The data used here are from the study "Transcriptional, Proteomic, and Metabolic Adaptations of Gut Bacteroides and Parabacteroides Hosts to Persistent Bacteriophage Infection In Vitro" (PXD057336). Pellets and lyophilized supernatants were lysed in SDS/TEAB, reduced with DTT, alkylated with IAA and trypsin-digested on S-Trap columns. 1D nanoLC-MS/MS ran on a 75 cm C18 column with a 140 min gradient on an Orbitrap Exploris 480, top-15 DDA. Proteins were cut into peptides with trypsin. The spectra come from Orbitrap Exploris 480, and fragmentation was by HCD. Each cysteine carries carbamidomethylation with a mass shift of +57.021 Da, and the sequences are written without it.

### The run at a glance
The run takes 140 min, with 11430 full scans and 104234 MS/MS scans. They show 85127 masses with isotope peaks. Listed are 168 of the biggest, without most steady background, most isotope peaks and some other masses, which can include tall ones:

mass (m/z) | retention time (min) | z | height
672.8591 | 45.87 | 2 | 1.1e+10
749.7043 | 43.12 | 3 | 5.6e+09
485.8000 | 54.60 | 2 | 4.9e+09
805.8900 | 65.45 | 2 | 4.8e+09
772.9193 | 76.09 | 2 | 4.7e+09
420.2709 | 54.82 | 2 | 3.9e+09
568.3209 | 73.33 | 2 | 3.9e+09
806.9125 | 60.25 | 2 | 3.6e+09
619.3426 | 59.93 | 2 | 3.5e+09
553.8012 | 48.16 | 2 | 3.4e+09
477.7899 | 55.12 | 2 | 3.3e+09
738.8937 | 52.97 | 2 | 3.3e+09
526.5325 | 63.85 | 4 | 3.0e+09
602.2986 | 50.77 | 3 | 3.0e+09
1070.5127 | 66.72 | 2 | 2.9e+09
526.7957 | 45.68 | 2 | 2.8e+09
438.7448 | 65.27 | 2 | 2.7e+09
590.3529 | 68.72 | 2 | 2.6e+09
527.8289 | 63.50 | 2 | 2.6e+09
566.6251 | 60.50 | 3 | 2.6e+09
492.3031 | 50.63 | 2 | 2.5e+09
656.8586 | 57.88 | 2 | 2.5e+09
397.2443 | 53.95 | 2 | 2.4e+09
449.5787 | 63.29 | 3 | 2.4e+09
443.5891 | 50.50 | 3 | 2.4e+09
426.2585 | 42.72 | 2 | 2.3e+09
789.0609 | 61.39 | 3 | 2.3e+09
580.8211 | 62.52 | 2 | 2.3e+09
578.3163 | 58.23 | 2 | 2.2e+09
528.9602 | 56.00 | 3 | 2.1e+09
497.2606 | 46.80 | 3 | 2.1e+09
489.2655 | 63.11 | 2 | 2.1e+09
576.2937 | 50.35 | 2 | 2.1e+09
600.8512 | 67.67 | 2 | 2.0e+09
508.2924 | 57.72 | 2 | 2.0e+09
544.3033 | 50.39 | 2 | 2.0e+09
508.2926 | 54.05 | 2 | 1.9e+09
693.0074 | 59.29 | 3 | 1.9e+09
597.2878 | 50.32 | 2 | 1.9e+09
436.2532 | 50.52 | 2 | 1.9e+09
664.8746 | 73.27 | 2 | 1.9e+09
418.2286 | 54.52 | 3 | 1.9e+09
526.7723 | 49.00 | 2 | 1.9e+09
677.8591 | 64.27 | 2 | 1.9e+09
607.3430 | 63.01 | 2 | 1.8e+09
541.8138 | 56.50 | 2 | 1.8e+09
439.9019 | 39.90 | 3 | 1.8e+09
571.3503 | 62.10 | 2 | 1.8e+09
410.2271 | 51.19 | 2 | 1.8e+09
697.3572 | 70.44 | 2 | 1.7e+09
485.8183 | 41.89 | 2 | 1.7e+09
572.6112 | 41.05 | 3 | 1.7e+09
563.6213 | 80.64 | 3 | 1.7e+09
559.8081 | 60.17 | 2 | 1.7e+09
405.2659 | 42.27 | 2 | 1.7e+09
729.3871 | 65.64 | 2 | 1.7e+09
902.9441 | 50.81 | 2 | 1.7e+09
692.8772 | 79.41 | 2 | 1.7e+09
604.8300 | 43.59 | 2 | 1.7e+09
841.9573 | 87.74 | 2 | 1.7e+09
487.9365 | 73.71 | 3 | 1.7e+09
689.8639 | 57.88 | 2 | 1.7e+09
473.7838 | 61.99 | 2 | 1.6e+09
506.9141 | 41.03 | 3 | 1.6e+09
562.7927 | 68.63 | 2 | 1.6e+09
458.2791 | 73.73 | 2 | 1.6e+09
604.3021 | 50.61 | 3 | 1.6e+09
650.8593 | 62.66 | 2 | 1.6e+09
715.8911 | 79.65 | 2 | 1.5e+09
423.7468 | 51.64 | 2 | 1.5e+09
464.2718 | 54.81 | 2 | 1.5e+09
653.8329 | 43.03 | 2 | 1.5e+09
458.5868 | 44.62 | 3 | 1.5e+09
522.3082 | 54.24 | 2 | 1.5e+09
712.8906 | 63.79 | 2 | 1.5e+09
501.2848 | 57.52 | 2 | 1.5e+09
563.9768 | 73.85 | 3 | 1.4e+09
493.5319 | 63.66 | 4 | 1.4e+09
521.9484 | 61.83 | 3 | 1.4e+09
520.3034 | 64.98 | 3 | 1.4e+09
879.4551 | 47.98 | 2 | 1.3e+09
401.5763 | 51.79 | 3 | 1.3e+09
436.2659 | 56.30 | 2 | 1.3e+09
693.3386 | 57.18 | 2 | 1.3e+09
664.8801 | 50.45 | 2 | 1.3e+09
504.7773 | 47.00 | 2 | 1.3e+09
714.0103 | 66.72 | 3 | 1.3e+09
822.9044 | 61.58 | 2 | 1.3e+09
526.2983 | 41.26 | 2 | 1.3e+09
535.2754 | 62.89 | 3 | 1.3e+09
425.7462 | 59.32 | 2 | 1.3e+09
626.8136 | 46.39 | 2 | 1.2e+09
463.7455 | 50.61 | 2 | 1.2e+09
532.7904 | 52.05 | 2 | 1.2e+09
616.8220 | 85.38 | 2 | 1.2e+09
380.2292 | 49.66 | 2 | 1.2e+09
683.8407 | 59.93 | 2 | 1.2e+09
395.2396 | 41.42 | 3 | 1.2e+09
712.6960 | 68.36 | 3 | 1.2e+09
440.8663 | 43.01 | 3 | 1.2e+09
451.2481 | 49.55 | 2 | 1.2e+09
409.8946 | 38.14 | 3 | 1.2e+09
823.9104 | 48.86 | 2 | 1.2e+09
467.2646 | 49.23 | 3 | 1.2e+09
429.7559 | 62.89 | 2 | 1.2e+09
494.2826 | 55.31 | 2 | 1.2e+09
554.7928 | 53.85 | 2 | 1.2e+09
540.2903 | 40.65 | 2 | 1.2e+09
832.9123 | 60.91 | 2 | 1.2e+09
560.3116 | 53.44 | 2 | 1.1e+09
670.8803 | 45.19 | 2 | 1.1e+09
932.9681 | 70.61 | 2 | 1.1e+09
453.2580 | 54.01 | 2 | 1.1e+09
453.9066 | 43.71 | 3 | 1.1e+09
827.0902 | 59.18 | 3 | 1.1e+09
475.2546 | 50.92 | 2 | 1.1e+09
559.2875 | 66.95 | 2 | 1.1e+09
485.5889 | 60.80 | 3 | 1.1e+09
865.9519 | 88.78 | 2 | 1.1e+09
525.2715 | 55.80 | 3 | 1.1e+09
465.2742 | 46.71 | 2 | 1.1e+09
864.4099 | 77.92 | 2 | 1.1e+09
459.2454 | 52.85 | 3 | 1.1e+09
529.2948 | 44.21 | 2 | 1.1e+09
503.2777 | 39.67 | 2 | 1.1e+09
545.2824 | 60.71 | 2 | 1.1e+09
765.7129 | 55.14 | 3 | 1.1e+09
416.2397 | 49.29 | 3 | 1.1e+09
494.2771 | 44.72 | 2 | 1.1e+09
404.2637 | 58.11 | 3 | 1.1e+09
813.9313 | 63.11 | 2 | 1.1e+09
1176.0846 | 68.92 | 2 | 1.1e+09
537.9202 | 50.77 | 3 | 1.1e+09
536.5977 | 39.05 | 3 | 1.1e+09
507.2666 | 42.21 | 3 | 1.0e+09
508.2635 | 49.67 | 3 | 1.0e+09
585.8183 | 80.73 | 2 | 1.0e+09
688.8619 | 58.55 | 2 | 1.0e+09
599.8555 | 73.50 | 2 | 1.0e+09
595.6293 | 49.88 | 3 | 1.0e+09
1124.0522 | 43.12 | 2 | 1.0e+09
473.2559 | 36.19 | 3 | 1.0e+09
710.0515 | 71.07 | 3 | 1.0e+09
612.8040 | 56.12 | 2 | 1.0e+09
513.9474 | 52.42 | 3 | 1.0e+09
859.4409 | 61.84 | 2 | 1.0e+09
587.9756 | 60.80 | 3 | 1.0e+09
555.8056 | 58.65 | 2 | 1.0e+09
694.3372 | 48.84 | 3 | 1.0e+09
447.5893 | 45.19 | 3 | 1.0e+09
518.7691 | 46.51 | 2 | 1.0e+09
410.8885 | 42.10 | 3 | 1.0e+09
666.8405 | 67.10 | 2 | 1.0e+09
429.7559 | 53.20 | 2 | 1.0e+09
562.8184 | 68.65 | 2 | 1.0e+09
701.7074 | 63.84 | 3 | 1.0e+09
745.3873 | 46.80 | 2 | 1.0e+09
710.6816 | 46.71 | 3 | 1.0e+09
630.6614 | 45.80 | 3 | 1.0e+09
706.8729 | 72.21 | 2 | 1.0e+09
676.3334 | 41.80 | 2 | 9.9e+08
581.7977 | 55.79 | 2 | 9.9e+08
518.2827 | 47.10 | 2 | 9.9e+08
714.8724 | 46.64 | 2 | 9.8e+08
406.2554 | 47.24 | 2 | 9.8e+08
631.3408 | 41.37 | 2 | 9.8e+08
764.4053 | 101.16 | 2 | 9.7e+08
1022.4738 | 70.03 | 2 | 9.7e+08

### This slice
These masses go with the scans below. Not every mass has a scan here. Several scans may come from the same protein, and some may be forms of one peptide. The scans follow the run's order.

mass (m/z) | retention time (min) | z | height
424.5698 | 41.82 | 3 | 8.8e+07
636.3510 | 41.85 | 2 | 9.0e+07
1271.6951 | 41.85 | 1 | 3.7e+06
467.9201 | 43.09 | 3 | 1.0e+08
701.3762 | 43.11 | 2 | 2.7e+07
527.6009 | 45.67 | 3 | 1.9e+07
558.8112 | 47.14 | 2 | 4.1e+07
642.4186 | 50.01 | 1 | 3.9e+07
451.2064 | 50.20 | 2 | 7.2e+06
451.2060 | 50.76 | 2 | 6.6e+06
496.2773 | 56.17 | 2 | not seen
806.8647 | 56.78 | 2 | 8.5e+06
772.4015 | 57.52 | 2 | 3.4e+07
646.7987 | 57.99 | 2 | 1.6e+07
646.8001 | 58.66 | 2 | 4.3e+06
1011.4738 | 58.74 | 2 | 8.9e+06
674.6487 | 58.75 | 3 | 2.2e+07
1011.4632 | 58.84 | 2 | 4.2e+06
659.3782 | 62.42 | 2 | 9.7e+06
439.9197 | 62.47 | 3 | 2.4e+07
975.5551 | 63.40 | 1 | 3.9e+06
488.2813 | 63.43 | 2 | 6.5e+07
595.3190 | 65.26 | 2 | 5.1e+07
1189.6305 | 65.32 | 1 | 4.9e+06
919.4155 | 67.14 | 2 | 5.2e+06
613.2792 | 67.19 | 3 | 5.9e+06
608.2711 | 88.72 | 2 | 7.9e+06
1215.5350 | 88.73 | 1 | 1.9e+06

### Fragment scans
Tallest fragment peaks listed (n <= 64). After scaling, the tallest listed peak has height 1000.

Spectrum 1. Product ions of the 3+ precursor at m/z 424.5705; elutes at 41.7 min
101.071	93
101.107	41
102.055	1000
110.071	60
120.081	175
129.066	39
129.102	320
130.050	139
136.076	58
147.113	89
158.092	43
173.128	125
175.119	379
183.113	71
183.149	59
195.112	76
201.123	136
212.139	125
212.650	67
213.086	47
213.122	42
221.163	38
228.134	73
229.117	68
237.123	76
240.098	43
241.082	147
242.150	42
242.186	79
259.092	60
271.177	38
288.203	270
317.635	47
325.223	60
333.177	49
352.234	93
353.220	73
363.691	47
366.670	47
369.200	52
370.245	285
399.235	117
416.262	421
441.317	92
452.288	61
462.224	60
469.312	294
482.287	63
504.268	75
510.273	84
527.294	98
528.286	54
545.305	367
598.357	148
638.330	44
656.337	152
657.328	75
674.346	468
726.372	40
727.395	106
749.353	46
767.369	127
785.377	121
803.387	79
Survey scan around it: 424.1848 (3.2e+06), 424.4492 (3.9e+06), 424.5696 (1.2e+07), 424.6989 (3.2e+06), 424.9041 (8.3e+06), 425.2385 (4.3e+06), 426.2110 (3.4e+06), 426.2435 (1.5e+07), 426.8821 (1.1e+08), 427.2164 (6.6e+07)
Shortlist:
1) KIQVEEEQLR (prob. 99%)
From: Peptide chain release factor 2 (prfB, A0A6N2X4L8, Bacteroides intestinalis)
Ion assignments: {"y1+": 175.12, "y2+": 288.20, "y3+": 416.26, "y4+": 545.31, "y5+": 674.35, "y6+": 803.39, "b2+": 242.19, "b3+": 370.25, "b4+": 469.31, "b5+": 598.36, "b6+": 727.40, "y1-NH3+": 158.09, "y2-NH3+": 271.18, "y3-NH3+": 399.24, "y4-H2O+": 527.29, "y5-H2O+": 656.34, "y6-H2O+": 785.38, "b3-H2O+": 352.23, "b3-NH3+": 353.22, "b4-NH3+": 452.29, "a1+": 101.11, "a4+": 441.32, "internal VE-CO": 201.12, "internal QV": 228.13, "internal VE": 229.12, "internal EE-H2O": 241.08, "internal IQ": 242.15, "internal EE": 259.09, "imm. Q": 101.07, "imm. E": 102.06}

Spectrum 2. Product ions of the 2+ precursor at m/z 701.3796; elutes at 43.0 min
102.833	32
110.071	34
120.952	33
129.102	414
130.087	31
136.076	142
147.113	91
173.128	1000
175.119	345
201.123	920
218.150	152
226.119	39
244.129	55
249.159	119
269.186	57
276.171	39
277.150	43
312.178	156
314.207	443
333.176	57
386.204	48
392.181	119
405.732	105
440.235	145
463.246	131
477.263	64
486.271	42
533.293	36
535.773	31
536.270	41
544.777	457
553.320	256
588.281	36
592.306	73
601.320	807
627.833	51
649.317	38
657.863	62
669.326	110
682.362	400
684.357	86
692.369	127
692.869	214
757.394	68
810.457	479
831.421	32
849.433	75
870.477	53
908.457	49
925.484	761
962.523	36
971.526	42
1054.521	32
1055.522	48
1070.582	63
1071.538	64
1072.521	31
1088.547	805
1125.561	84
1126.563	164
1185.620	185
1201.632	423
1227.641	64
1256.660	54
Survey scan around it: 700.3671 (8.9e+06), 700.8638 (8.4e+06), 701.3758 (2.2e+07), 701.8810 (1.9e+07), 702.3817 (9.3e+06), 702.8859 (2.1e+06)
Shortlist:
1) SILYDKELQHR (prob. 99%)
From: Peptide chain release factor 2 (prfB, A0A6N2X4L8, Bacteroides intestinalis)
Ion assignments: {"y1+": 175.12, "y2+": 312.18, "y3+": 440.24, "y4+": 553.32, "y5+": 682.36, "y6+": 810.46, "y6++": 405.73, "y7+": 925.48, "y7++": 463.25, "y8+": 1088.55, "y8++": 544.78, "y9+": 1201.63, "y9++": 601.32, "y10++": 657.86, "b2+": 201.12, "b3+": 314.21, "b7+": 849.43, "b8+": 962.52, "b10+": 1227.64, "y7-NH3+": 908.46, "y8-H2O++": 535.77, "b7-H2O+": 831.42, "a2+": 173.13, "precursor-H2O++": 692.37, "precursor-NH3++": 692.87, "internal DK": 244.13, "internal LYD": 392.18, "imm. H": 110.07, "imm. Y": 136.08, "y8-H2O++ 13C": 536.27}

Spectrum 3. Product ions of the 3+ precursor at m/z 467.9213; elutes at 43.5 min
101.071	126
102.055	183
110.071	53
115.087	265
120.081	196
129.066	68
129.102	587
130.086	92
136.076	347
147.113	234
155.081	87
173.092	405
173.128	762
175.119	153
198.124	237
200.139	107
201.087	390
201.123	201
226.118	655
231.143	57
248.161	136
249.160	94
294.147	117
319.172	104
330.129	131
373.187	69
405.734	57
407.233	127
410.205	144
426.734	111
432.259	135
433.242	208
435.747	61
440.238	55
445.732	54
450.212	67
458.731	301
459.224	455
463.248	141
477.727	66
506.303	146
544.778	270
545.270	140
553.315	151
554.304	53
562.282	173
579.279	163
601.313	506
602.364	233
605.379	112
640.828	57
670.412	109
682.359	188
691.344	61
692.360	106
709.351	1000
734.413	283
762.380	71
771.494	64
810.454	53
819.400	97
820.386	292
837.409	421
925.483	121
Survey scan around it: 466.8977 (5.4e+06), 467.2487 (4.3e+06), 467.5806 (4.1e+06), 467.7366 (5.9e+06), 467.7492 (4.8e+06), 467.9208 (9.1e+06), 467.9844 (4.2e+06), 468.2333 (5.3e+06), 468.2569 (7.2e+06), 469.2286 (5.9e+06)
The same neutral mass as scan 2, in a different charge state and at about the same time. Shared peaks include that scan's y4+, y5+, y6+, y6++, y7+, y7++, y8++ and y9++.
Shortlist:
1) SILYDKELQHR (prob. 99%)
From: Peptide chain release factor 2 (prfB, A0A6N2X4L8, Bacteroides intestinalis)
Ion assignments: {"y1+": 175.12, "y3+": 440.24, "y4+": 553.32, "y5+": 682.36, "y6+": 810.45, "y6++": 405.73, "y7+": 925.48, "y7++": 463.25, "y8++": 544.78, "y9++": 601.31, "b2+": 201.12, "a2+": 173.13, "imm. Q": 101.07, "imm. E": 102.06, "imm. H": 110.07, "imm. Y": 136.08}

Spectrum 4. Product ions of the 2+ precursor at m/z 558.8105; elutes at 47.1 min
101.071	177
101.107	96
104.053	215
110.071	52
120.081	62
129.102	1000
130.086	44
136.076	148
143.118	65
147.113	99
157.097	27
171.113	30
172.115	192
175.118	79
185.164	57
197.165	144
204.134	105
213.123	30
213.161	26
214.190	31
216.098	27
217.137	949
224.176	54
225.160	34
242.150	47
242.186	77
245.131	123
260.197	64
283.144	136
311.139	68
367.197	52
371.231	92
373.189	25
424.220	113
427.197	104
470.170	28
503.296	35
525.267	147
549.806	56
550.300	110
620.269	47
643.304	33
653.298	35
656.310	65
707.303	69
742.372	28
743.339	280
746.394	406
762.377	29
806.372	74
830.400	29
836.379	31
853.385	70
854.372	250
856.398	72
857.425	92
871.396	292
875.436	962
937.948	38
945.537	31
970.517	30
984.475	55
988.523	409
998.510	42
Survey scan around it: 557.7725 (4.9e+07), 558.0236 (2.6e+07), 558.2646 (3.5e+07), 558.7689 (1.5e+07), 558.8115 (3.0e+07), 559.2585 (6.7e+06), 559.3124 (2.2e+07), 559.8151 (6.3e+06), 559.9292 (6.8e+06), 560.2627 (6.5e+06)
Shortlist:
1) KIEWGSQIR (prob. 99%)
From: Peptide chain release factor 2 (prfB, A0A6N2X4L8, Bacteroides intestinalis)
Ion assignments: {"y1+": 175.12, "y4+": 503.30, "y6+": 746.39, "y7+": 875.44, "y8+": 988.52, "b2+": 242.19, "b3+": 371.23, "y7-H2O+": 857.43, "y8-H2O+": 970.52, "b2-H2O+": 224.18, "b2-NH3+": 225.16, "a1+": 101.11, "a2+": 214.19, "precursor-H2O++": 549.81, "precursor-NH3++": 550.30, "imm. Q": 101.07}

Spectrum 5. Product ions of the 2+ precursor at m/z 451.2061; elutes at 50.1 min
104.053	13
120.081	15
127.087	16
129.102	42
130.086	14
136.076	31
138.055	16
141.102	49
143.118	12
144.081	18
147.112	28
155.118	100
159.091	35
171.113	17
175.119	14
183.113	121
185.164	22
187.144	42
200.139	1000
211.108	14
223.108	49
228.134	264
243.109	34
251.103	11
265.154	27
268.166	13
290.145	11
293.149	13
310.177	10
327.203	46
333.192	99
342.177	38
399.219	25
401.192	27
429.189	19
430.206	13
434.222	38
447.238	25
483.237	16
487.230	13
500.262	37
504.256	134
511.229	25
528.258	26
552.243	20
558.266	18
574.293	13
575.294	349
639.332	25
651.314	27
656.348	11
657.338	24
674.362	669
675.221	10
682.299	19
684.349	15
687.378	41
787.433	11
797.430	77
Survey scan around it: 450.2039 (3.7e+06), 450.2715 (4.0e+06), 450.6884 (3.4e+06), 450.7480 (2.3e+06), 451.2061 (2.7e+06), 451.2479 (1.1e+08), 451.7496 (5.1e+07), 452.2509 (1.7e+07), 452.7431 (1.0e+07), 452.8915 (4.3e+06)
Shortlist:
1) SYVFDDR (prob. 90%)
From: Peptide chain release factor 2 (prfB, A0A6N2X4L8, Bacteroides intestinalis)
Ion assignments: {"y1+": 175.12, "y2+": 290.15, "y4+": 552.24, "y5+": 651.31, "b2+": 251.10, "a2+": 223.11, "imm. F": 120.08, "imm. Y": 136.08}
Probably co-isolated: NIVAGNWK (2+), giving y1+ 147.11, b2+ 228.13, b3+ 327.20, y2+ 333.19, y3+ 447.24, y4+ 504.26, y5+ 575.29, y6+ 674.36

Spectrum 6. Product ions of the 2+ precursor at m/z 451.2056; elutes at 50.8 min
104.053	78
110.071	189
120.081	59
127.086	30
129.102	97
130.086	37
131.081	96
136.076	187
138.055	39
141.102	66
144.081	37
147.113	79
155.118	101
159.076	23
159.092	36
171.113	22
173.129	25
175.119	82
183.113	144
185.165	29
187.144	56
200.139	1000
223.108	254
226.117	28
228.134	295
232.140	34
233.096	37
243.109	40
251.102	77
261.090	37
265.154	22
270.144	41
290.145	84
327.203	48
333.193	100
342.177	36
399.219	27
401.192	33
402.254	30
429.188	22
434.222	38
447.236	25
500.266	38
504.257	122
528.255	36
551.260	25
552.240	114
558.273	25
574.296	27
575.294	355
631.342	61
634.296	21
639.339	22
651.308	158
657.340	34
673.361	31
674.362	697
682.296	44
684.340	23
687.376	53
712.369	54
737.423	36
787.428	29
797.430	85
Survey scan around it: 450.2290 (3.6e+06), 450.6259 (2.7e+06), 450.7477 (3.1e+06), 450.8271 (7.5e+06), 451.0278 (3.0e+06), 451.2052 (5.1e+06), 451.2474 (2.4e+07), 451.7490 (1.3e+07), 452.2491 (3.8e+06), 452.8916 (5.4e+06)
Same precursor as scan 5. The peaks in common include scan 5's b2+, y1+, y2+, y4+ and y5+.
Shortlist:
1) SYVFDDR (prob. 95%)
From: Peptide chain release factor 2 (prfB, A0A6N2X4L8, Bacteroides intestinalis)
Ion assignments: {"y1+": 175.12, "y2+": 290.15, "y4+": 552.24, "y5+": 651.31, "b2+": 251.10, "a2+": 223.11, "imm. F": 120.08, "imm. Y": 136.08}

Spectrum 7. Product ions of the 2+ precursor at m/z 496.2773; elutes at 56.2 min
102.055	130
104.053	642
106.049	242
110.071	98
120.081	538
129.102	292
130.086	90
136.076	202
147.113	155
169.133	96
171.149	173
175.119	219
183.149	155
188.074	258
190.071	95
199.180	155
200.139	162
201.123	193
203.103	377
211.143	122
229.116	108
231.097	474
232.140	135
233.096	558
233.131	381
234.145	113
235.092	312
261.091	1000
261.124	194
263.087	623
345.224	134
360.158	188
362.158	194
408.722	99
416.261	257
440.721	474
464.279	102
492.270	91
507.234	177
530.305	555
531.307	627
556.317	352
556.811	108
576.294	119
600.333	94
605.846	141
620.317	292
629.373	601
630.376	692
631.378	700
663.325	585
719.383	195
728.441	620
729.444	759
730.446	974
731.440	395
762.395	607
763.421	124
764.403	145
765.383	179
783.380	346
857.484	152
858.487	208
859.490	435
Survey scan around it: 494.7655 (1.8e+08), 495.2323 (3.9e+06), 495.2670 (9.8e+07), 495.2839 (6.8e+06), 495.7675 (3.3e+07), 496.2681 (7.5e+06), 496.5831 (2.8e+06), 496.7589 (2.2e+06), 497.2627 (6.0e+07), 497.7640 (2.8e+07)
Shortlist:
1) M[Oxidation]ITIEQLK (prob. 90%)
From: Peptide chain release factor 2 (prfB, A0A6N2X4L8, Bacteroides intestinalis)
Ion assignments: {"y1+": 147.11, "y5+": 630.38, "y6+": 731.44, "b2+": 261.12, "y1-H2O+": 129.10, "y1-NH3+": 130.09, "a2+": 233.13, "precursor-CH4SO++": 464.28, "imm. E": 102.06, "imm. M": 104.05}
Probably co-isolated: MEVVNALGR (2+), giving y1+ 175.12, y2+ 232.14, b2+ 261.09, y3+ 345.22, b3+ 360.16, y4+ 416.26, y5+ 530.31, y6+ 629.37, y7+ 728.44, y8+ 857.48

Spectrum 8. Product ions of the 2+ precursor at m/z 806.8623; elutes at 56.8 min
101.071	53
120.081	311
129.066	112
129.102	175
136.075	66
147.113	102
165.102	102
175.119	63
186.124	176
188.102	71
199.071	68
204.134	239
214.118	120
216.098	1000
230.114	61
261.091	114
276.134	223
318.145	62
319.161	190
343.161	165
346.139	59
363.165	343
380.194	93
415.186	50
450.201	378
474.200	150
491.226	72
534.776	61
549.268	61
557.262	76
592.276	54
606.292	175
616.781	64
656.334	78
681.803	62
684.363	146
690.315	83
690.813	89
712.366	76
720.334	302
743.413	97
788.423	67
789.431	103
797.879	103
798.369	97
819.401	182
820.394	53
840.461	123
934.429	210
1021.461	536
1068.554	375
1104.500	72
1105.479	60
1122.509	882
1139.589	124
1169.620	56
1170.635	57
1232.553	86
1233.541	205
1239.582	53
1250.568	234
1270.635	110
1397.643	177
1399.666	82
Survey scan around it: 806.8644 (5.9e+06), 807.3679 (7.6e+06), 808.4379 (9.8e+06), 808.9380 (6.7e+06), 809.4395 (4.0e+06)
Shortlist:
1) TNFQTSDVNGVMDGK (prob. 90%)
From: Peptide chain release factor 2 (prfB, A0A6N2X4L8, Bacteroides intestinalis)
Ion assignments: {"y1+": 147.11, "y2+": 204.13, "y3+": 319.16, "y4+": 450.20, "y5+": 549.27, "y6+": 606.29, "y7+": 720.33, "y8+": 819.40, "y9+": 934.43, "y10+": 1021.46, "y11+": 1122.51, "y12+": 1250.57, "y13+": 1397.64, "b2+": 216.10, "b3+": 363.17, "b4+": 491.23, "b5+": 592.28, "y1-H2O+": 129.10, "y2-H2O+": 186.12, "y11-H2O+": 1104.50, "y11-NH3+": 1105.48, "y12-H2O+": 1232.55, "y12-NH3+": 1233.54, "y12-H2O++": 616.78, "y13-H2O++": 690.32, "y13-NH3++": 690.81, "b2-NH3+": 199.07, "b3-NH3+": 346.14, "b4-NH3+": 474.20, "a2+": 188.10, "internal QT": 230.11, "internal FQ": 276.13, "imm. Q": 101.07, "imm. F": 120.08}
Probably co-isolated: NVEMAPTEVVQMHK (2+), giving b2+ 214.12, b3+ 343.16, y9+ 1068.55, y10+ 1139.59, y11+ 1270.64, y12+ 1399.67

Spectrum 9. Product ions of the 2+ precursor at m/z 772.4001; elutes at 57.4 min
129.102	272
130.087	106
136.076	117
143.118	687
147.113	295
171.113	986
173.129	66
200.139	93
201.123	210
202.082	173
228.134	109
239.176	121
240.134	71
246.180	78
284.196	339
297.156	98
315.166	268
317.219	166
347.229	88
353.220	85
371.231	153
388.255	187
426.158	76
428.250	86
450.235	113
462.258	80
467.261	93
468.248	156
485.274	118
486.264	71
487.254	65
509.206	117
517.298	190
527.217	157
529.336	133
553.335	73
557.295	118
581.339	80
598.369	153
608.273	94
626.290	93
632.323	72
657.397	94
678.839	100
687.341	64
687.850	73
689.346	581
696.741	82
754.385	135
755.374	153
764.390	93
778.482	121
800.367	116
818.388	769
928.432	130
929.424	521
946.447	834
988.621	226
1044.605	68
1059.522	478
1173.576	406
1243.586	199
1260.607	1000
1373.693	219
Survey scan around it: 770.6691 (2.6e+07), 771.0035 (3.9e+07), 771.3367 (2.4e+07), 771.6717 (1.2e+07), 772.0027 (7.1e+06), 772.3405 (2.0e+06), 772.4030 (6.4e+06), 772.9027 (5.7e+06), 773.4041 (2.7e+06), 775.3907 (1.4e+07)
Shortlist:
1) AVISNLQEGDEAGIK (prob. 99%)
From: Peptide chain release factor 2 (prfB, A0A6N2X4L8, Bacteroides intestinalis)
Ion assignments: {"y1+": 147.11, "y3+": 317.22, "y4+": 388.26, "y5+": 517.30, "y6+": 632.32, "y7+": 689.35, "y8+": 818.39, "y9+": 946.45, "y10+": 1059.52, "y11+": 1173.58, "y12+": 1260.61, "y13+": 1373.69, "y13++": 687.34, "b2+": 171.11, "b3+": 284.20, "b4+": 371.23, "b5+": 485.27, "y1-H2O+": 129.10, "y1-NH3+": 130.09, "y9-H2O+": 928.43, "y9-NH3+": 929.42, "y12-NH3+": 1243.59, "y13-NH3++": 678.84, "b4-H2O+": 353.22, "b5-H2O+": 467.26, "b5-NH3+": 468.25, "a2+": 143.12, "internal IS-CO": 173.13, "internal NL-CO": 200.14, "internal IS": 201.12, "internal SN": 202.08, "internal NL": 228.13, "internal ISN-H2O": 297.16, "internal ISN": 315.17, "internal ISNL": 428.25}

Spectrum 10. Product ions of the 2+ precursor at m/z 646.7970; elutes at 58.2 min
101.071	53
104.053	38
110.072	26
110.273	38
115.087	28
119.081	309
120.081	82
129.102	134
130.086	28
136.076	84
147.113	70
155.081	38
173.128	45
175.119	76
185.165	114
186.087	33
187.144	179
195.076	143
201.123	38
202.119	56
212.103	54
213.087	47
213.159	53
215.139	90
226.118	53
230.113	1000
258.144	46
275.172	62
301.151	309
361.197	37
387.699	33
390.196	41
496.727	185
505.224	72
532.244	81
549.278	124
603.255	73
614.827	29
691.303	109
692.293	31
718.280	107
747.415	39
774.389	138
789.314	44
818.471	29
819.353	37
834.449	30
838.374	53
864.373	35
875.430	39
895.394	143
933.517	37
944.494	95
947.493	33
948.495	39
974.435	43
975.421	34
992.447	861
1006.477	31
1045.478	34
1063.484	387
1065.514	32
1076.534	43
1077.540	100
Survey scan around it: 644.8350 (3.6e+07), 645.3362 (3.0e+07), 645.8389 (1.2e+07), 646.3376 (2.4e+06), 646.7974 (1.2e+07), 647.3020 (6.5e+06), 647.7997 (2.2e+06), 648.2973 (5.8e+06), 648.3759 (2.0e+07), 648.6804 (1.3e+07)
Shortlist:
1) TQAPGFWDDQK (prob. 99%)
From: Peptide chain release factor 2 (prfB, A0A6N2X4L8, Bacteroides intestinalis)
Ion assignments: {"y1+": 147.11, "y2+": 275.17, "y3+": 390.20, "y4+": 505.22, "y5+": 691.30, "y6+": 838.37, "y7+": 895.39, "y8+": 992.45, "y8++": 496.73, "y9+": 1063.48, "y9++": 532.24, "b2+": 230.11, "b3+": 301.15, "y1-H2O+": 129.10, "y1-NH3+": 130.09, "y2-NH3+": 258.14, "y8-H2O+": 974.44, "y8-NH3+": 975.42, "y9-H2O+": 1045.48, "b2-H2O+": 212.10, "b2-NH3+": 213.09, "a2+": 202.12, "internal PG": 155.08, "internal APG": 226.12, "internal PGFWD": 603.26, "internal PGFWDD": 718.28, "imm. Q": 101.07, "imm. F": 120.08}
Probably co-isolated: VIEIQHNVMTPQPYNR (3+), giving y1+ 175.12, b2+ 213.16, y4+ 549.28, y6+ 774.39, b7+ 834.45, y7+ 875.43, b8+ 933.52, y8+ 1006.48

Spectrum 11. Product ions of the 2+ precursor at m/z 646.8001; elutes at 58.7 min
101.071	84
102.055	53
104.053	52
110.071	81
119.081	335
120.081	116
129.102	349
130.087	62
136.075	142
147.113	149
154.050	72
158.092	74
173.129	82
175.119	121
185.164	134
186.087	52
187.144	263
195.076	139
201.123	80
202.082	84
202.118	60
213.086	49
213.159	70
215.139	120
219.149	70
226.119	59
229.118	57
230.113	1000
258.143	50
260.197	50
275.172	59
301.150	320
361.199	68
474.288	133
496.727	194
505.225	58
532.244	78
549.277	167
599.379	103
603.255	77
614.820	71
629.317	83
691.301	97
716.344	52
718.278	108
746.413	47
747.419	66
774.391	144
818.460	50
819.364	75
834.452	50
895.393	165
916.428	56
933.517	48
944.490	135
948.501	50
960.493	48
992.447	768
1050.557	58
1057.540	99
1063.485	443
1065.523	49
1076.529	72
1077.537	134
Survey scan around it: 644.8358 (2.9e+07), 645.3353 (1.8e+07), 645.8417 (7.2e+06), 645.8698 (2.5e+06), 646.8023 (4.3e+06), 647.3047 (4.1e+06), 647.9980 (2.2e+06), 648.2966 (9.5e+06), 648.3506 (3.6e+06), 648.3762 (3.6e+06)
The same precursor as scan 10 and at about the same time. Recurring here: that scan's y2+, y4+, y5+, y7+, y8+, y8++, y9+ and y9++.
Shortlist:
1) TQAPGFWDDQK (prob. 99%)
From: Peptide chain release factor 2 (prfB, A0A6N2X4L8, Bacteroides intestinalis)
Ion assignments: {"y1+": 147.11, "y2+": 275.17, "y4+": 505.23, "y5+": 691.30, "y7+": 895.39, "y8+": 992.45, "y8++": 496.73, "y9+": 1063.49, "y9++": 532.24, "b2+": 230.11, "b3+": 301.15, "y1-H2O+": 129.10, "y1-NH3+": 130.09, "y2-NH3+": 258.14, "b2-NH3+": 213.09, "a2+": 202.12, "internal APG": 226.12, "internal PGFWD": 603.26, "internal PGFWDD": 718.28, "imm. Q": 101.07, "imm. F": 120.08}

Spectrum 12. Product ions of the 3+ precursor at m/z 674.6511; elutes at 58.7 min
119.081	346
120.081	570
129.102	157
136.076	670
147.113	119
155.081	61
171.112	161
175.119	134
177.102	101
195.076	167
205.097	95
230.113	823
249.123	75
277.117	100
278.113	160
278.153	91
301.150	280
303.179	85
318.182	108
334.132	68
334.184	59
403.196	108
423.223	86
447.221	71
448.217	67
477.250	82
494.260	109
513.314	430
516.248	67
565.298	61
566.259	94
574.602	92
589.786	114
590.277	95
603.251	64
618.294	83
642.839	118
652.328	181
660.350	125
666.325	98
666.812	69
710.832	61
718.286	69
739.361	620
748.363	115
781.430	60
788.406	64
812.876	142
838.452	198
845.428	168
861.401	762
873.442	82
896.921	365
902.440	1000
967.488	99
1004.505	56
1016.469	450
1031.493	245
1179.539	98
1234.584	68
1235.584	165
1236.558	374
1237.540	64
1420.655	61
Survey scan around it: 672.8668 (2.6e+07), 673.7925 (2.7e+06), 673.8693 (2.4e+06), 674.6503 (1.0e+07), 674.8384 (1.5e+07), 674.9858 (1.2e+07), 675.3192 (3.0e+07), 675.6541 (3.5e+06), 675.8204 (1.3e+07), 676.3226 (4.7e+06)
Relative to scan 11, the neutral mass is about 729.35 Da heavier. The peaks in common include that scan's b2+, b3+ and y1+. Moved by the same mass, divided by the ion's charge: scan 11's y4+ to 1234.58 (y11+ here), y5+ to 1420.66 (y12+ here), y8++ to 861.40 (y15++ here), y9++ to 896.92 (y16++ here).
Shortlist:
1) TQAPGFWDDQKAAEAQMK (prob. 99%)
From: Peptide chain release factor 2 (prfB, A0A6N2X4L8, Bacteroides intestinalis)
Ion assignments: {"y1+": 147.11, "y2+": 278.15, "y4+": 477.25, "y7+": 748.36, "y11+": 1234.58, "y12+": 1420.66, "y12++": 710.83, "y14++": 812.88, "y15++": 861.40, "y15+++": 574.60, "y16++": 896.92, "b2+": 230.11, "b3+": 301.15, "y1-H2O+": 129.10, "internal PGFWDD": 718.29, "imm. F": 120.08}
Probably co-isolated: IGFEGGQM[Oxidation]PIQR (2+), giving b2+ 171.11, y1+ 175.12, y2+ 303.18, b3+ 318.18, b4+ 447.22, y4+ 513.31, y5+ 660.35, y6+ 788.41, y7+ 845.43, y9+ 1031.49, y11+ 1235.58

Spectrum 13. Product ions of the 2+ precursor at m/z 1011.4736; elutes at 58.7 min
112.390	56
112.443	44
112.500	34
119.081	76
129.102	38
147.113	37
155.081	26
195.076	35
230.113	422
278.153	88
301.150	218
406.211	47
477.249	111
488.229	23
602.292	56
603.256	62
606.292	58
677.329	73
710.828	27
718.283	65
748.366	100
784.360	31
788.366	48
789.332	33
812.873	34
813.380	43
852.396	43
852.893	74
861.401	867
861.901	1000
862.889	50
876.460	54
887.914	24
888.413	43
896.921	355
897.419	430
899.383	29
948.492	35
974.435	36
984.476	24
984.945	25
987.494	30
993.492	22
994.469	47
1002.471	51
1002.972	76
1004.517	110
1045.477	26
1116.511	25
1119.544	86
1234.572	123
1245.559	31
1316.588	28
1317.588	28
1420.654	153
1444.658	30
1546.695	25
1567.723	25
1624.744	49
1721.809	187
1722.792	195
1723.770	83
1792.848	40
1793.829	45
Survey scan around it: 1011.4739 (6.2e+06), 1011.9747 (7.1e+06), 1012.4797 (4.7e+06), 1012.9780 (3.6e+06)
The same neutral mass as scan 12, in a different charge state and at about the same time. The peaks in common include that scan's y4+, y7+, y11+, y12+, y12++, y14++, y15++ and y16++.
Shortlist:
1) TQAPGFWDDQKAAEAQMK (prob. 99%)
From: Peptide chain release factor 2 (prfB, A0A6N2X4L8, Bacteroides intestinalis)
Ion assignments: {"y1+": 147.11, "y2+": 278.15, "y3+": 406.21, "y4+": 477.25, "y5+": 606.29, "y6+": 677.33, "y7+": 748.37, "y8+": 876.46, "y9+": 1004.52, "y10+": 1119.54, "y11+": 1234.57, "y12+": 1420.65, "y12++": 710.83, "y13+": 1567.72, "y13++": 784.36, "y14+": 1624.74, "y14++": 812.87, "y15++": 861.40, "y16++": 896.92, "b2+": 230.11, "b3+": 301.15, "b6+": 602.29, "b7+": 788.37, "y1-H2O+": 129.10, "y9-NH3+": 987.49, "y15-H2O++": 852.40, "y15-NH3++": 852.89, "y16-H2O++": 887.91, "y16-NH3++": 888.41, "precursor-H2O++": 1002.47, "internal PG": 155.08, "internal PGFW": 488.23, "internal PGFWD": 603.26, "internal PGFWDD": 718.28, "y14++ 13C": 813.38, "y15++ 13C": 861.90, "y16++ 13C": 897.42, "precursor-H2O++ 13C": 1002.97}

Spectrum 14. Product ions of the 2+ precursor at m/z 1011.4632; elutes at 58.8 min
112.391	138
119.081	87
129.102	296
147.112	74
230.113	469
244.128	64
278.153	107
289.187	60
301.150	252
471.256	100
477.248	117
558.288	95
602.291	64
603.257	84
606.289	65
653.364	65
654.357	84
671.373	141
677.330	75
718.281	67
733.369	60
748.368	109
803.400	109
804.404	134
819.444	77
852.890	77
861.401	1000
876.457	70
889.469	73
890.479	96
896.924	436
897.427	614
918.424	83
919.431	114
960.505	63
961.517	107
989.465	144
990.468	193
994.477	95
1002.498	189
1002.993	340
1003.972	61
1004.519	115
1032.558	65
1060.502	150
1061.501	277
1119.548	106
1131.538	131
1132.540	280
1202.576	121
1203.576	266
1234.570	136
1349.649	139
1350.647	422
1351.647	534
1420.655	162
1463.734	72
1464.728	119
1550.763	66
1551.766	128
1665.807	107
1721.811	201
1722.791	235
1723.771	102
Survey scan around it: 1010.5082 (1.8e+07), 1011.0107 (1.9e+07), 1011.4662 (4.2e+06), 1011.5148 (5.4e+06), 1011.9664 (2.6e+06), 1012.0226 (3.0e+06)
Same neutral mass as scan 12, at another charge and at about the same time. Shared peaks include that scan's y1+, y2+, y4+, y7+, y11+, y12+, y15++ and y16++.
Shortlist:
1) TQAPGFWDDQKAAEAQMK (prob. 90%)
From: Peptide chain release factor 2 (prfB, A0A6N2X4L8, Bacteroides intestinalis)
Ion assignments: {"y1+": 147.11, "y2+": 278.15, "y4+": 477.25, "y5+": 606.29, "y6+": 677.33, "y7+": 748.37, "y8+": 876.46, "y9+": 1004.52, "y10+": 1119.55, "y11+": 1234.57, "y12+": 1420.66, "y15+": 1721.81, "y15++": 861.40, "y16++": 896.92, "b2+": 230.11, "b3+": 301.15, "b6+": 602.29, "y1-H2O+": 129.10, "y15-NH3++": 852.89, "internal PGFWD": 603.26, "internal PGFWDD": 718.28, "y16++ 13C": 897.43}
Probably co-isolated: IDKNSIFAAAADANSNQAAK (2+), giving y3+ 289.19, b4+ 471.26, b5+ 558.29, b6+ 671.37, y8+ 803.40, y9+ 918.42, y10+ 989.47, y11+ 1060.50, y12+ 1131.54, y13+ 1202.58, y14+ 1349.65

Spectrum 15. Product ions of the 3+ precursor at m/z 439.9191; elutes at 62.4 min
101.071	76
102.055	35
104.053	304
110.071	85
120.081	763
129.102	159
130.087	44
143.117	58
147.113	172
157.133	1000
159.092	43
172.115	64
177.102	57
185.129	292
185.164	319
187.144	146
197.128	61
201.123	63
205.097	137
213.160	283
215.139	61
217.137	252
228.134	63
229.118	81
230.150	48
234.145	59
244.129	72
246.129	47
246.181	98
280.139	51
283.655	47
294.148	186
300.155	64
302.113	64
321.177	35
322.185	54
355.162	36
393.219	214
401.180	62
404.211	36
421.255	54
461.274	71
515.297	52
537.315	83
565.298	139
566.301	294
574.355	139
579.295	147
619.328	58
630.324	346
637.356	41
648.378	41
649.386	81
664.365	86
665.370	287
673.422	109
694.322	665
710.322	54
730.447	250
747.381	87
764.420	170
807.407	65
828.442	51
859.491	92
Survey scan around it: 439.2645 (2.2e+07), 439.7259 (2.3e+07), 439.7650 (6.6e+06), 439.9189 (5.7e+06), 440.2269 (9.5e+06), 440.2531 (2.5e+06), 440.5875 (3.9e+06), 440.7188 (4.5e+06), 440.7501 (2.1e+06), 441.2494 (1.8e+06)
Shortlist:
1) MITIEQLKDVK (prob. 90%)
From: Peptide chain release factor 2 (prfB, A0A6N2X4L8, Bacteroides intestinalis)
Ion assignments: {"y1+": 147.11, "y2+": 246.18, "y6+": 730.45, "y7+": 859.49, "y9++": 537.32, "y1-H2O+": 129.10, "y1-NH3+": 130.09, "a2+": 217.14, "imm. Q": 101.07, "imm. E": 102.06, "imm. M": 104.05}
Probably co-isolated: ALDWVM[Oxidation]K (2+), giving b2+ 185.13, y2+ 294.15, b3+ 300.16, y3+ 393.22, y4+ 579.30, y5+ 694.32, y6+ 807.41

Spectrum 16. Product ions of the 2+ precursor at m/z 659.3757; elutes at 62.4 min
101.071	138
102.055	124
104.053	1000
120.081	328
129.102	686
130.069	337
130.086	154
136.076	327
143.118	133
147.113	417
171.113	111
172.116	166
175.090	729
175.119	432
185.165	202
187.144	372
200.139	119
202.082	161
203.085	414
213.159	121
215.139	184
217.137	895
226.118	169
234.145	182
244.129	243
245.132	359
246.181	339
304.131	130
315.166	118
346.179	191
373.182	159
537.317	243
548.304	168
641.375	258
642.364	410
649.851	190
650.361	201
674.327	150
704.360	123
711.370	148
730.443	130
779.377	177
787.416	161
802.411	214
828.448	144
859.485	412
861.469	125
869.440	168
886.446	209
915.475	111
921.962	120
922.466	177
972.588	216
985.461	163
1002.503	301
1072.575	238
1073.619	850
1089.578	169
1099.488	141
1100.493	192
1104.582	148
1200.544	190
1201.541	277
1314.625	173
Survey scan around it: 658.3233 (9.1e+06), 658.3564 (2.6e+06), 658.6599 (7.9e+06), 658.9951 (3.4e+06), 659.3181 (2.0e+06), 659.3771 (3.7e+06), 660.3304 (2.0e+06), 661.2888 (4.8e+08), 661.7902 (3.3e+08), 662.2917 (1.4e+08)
The same neutral mass as scan 15, in a different charge state and at about the same time. Recurring here: that scan's y1+, y2+, y6+, y7+ and y9++.
Shortlist:
1) MITIEQLKDVK (prob. 99%)
From: Peptide chain release factor 2 (prfB, A0A6N2X4L8, Bacteroides intestinalis)
Ion assignments: {"y1+": 147.11, "y2+": 246.18, "y6+": 730.44, "y7+": 859.49, "y9+": 1073.62, "y9++": 537.32, "b2+": 245.13, "b3+": 346.18, "b9+": 1072.58, "y1-H2O+": 129.10, "y1-NH3+": 130.09, "a2+": 217.14, "precursor-H2O++": 650.36, "imm. Q": 101.07, "imm. E": 102.06, "imm. M": 104.05}
Probably co-isolated: MATIDKLTNDGTYSNLSK (3+), giving b2+ 203.09, y2+ 234.15, b3+ 304.13, y5+ 548.30, y6+ 711.37, y8+ 869.44

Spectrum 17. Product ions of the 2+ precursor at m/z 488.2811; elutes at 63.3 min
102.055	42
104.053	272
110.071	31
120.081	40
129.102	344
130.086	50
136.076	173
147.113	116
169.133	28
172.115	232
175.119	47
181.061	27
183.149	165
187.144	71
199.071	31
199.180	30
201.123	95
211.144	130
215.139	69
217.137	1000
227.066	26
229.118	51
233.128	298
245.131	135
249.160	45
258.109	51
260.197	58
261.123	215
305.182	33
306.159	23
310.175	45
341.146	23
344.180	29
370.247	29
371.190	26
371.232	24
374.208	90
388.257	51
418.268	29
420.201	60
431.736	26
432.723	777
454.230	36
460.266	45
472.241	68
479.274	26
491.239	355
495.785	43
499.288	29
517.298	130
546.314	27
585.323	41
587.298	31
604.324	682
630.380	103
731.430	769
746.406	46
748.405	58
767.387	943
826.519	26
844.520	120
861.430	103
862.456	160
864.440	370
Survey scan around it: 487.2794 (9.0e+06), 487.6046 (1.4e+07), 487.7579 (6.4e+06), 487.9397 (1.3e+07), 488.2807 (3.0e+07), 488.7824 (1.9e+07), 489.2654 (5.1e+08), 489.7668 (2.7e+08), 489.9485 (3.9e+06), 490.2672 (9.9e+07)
Against scan 7, this peptide measures about 15.99 Da lighter. Recurring here: that scan's y1+, y5+ and y6+. Shifted by that mass: scan 7's b2+ to 245.13.
Shortlist:
1) MITIEQLK (prob. 99%)
From: Peptide chain release factor 2 (prfB, A0A6N2X4L8, Bacteroides intestinalis)
Ion assignments: {"y1+": 147.11, "y2+": 260.20, "y3+": 388.26, "y4+": 517.30, "y5+": 630.38, "y6+": 731.43, "y7+": 844.52, "b2+": 245.13, "y1-H2O+": 129.10, "y1-NH3+": 130.09, "y3-H2O+": 370.25, "y3-NH3+": 371.23, "y4-H2O+": 499.29, "a2+": 217.14, "precursor-H2O++": 479.27, "internal TIE": 344.18, "internal IEQ": 371.19, "internal TIEQ": 472.24, "imm. E": 102.06, "imm. M": 104.05}
Probably co-isolated: LPYLANMR (2+), giving y1+ 175.12, b2+ 211.14, y2+ 306.16, b3+ 374.21, y3+ 420.20, y4+ 491.24, y5+ 604.32, y6+ 767.39, y7+ 864.44

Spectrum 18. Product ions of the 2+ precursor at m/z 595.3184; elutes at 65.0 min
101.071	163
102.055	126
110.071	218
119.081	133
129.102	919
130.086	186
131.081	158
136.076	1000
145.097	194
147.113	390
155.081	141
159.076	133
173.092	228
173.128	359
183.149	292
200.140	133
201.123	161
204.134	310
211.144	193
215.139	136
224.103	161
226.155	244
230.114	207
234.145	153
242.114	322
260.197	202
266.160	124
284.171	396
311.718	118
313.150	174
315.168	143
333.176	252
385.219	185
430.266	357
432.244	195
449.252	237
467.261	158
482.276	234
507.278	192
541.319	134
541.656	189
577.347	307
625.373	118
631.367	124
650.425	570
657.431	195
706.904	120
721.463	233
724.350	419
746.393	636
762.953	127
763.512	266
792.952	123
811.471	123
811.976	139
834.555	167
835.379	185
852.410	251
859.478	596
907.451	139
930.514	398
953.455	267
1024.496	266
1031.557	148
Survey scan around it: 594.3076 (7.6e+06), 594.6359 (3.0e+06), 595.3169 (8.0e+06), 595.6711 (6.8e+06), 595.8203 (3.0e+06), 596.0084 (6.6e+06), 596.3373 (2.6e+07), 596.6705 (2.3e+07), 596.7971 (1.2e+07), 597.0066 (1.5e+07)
Shortlist:
1) ASTAIDELELK (prob. 99%)
From: Peptide chain release factor 2 (prfB, A0A6N2X4L8, Bacteroides intestinalis)
Ion assignments: {"y1+": 147.11, "y2+": 260.20, "y5+": 631.37, "y6+": 746.39, "y7+": 859.48, "y8+": 930.51, "y9+": 1031.56, "b2+": 159.08, "y1-H2O+": 129.10, "y1-NH3+": 130.09, "y9-H2O++": 507.28, "b3-H2O+": 242.11, "b4-H2O+": 313.15, "a2+": 131.08, "imm. E": 102.06}

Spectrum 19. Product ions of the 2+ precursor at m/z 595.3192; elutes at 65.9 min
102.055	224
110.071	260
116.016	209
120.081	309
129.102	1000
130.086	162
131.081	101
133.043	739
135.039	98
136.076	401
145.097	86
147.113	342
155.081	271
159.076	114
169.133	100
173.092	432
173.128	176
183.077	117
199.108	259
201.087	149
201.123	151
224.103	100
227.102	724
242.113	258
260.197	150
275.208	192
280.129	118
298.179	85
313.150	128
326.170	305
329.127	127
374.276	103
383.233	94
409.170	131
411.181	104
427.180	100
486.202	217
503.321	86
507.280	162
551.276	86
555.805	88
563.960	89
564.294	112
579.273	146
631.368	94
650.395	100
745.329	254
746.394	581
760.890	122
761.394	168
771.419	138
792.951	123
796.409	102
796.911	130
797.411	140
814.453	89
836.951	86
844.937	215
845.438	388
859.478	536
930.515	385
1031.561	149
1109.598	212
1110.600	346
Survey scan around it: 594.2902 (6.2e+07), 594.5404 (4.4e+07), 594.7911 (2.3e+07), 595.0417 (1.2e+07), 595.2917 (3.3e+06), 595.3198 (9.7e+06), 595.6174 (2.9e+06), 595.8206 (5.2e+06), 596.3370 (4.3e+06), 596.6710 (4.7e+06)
The same precursor as scan 18. The peaks in common include scan 18's b2+, y1+, y2+, y5+, y6+, y7+, y8+ and y9+.
Shortlist:
1) ASTAIDELELK (prob. 99%)
From: Peptide chain release factor 2 (prfB, A0A6N2X4L8, Bacteroides intestinalis)
Ion assignments: {"y1+": 147.11, "y2+": 260.20, "y5+": 631.37, "y6+": 746.39, "y7+": 859.48, "y8+": 930.52, "y9+": 1031.56, "b2+": 159.08, "y1-H2O+": 129.10, "y1-NH3+": 130.09, "y9-H2O++": 507.28, "b3-H2O+": 242.11, "b4-H2O+": 313.15, "a2+": 131.08, "imm. E": 102.06}
Probably co-isolated: EAPEVCPACLHPQAYFEVKK (4+), giving b2+ 201.09, y2+ 275.21, y3+ 374.28, b4+ 427.18, y4+ 503.32, y9+ 1109.60

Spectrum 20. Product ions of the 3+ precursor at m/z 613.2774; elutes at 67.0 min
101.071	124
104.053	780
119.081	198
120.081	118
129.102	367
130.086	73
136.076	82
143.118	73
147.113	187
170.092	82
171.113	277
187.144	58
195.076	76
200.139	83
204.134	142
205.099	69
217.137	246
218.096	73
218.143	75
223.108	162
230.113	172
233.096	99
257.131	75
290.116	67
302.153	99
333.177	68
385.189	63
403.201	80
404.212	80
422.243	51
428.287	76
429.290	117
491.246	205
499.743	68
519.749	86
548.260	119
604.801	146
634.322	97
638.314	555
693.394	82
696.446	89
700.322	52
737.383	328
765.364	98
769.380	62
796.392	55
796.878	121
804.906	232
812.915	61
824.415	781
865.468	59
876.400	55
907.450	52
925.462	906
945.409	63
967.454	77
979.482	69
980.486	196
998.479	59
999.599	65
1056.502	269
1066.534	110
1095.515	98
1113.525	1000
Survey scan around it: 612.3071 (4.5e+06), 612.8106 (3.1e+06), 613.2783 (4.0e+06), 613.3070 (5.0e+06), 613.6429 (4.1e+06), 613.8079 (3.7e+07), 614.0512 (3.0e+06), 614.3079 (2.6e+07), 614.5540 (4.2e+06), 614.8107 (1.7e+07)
Shortlist:
1) NMLRDEADQMDCVLK (prob. 90%)
From: Peptide chain release factor 2 (prfB, A0A6N2X4L8, Bacteroides intestinalis)
Ion assignments: {"y1+": 147.11, "y5+": 634.32, "y6+": 765.36, "y13++": 796.88, "b8+": 945.41, "y1-H2O+": 129.10, "y1-NH3+": 130.09, "y7-NH3+": 876.40, "a2+": 218.10, "imm. Q": 101.07, "imm. M": 104.05}
Probably co-isolated: IGMTSVFSAEGK (2+), giving b2+ 171.11, y2+ 204.13, b3+ 302.15, y3+ 333.18, b4+ 403.20, y4+ 404.21, y5+ 491.25, y6+ 638.31, y7+ 737.38, y8+ 824.42, y9+ 925.46, y10+ 1056.50, y11+ 1113.53

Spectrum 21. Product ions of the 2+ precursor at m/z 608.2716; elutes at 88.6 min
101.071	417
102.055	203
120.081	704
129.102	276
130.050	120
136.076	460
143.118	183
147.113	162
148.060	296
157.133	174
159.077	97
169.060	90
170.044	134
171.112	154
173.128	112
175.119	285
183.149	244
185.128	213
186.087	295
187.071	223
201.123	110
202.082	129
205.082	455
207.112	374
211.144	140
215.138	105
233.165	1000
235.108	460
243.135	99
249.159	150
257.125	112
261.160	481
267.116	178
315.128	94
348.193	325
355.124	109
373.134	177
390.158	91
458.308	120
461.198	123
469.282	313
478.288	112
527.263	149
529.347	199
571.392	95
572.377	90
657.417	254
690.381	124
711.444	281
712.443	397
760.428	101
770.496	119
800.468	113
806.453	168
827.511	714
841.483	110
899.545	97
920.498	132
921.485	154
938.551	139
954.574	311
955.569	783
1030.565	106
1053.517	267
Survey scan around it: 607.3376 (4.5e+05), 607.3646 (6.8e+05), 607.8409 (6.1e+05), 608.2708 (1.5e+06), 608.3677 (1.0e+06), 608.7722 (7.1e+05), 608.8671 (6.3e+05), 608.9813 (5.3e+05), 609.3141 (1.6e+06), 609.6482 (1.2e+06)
Shortlist:
1) AYLMEFAGQGE (prob. 99%)
From: Peptide chain release factor 2 (prfB, A0A6N2X4L8, Bacteroides intestinalis)
Ion assignments: {"y1+": 148.06, "y2+": 205.08, "y4+": 390.16, "y5+": 461.20, "b2+": 235.11, "b3+": 348.19, "y1-H2O+": 130.05, "y2-H2O+": 187.07, "y3-H2O+": 315.13, "y4-NH3+": 373.13, "a2+": 207.11, "internal AGQ": 257.13, "imm. Q": 101.07, "imm. E": 102.06, "imm. F": 120.08, "imm. Y": 136.08}
Probably co-isolated: FIQGLQAALVR (2+), giving y1+ 175.12, b2+ 261.16, y4+ 458.31, y5+ 529.35, y8+ 827.51, y9+ 955.57

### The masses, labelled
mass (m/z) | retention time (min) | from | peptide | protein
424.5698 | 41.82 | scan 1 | KIQVEEEQLR | prfB
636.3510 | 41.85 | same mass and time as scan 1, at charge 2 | KIQVEEEQLR | prfB
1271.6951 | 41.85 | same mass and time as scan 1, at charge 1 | KIQVEEEQLR | prfB
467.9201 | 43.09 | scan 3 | SILYDKELQHR | prfB
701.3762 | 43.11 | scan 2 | SILYDKELQHR | prfB
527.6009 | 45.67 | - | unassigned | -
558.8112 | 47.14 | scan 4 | KIEWGSQIR | prfB
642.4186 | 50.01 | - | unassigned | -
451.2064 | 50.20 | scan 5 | SYVFDDR | prfB
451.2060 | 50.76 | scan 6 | SYVFDDR | prfB
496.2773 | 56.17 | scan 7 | M[Oxidation]ITIEQLK | prfB
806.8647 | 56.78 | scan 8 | TNFQTSDVNGVMDGK | prfB
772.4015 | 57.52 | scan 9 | AVISNLQEGDEAGIK | prfB
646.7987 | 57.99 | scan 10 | TQAPGFWDDQK | prfB
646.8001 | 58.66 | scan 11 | TQAPGFWDDQK | prfB
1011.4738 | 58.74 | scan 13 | TQAPGFWDDQKAAEAQMK | prfB
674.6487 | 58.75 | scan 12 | TQAPGFWDDQKAAEAQMK | prfB
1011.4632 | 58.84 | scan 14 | TQAPGFWDDQKAAEAQMK | prfB
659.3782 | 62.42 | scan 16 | MITIEQLKDVK | prfB
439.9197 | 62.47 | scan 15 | MITIEQLKDVK | prfB
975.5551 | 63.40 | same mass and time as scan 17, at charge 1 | MITIEQLK | prfB
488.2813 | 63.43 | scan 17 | MITIEQLK | prfB
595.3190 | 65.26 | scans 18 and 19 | ASTAIDELELK | prfB
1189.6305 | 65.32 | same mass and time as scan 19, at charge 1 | ASTAIDELELK | prfB
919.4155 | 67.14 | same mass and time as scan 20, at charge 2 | NMLRDEADQMDCVLK | prfB
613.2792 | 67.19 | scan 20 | NMLRDEADQMDCVLK | prfB
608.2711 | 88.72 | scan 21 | AYLMEFAGQGE | prfB
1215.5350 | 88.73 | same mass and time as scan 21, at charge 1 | AYLMEFAGQGE | prfB

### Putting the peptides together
- Scans 1, 2, 3, 4, 5, 6, 7, 8, 9, 10, 11, 12, 13, 14, 15, 16, 17, 18, 19, 20 and 21: 13 peptides of Peptide chain release factor 2 (prfB, A0A6N2X4L8, Bacteroides intestinalis). These scans cover residues 1-11, 27-54, 100-125, 157-171, 295-305, 318-333, 340-354 and 361-371 of its 371 residues.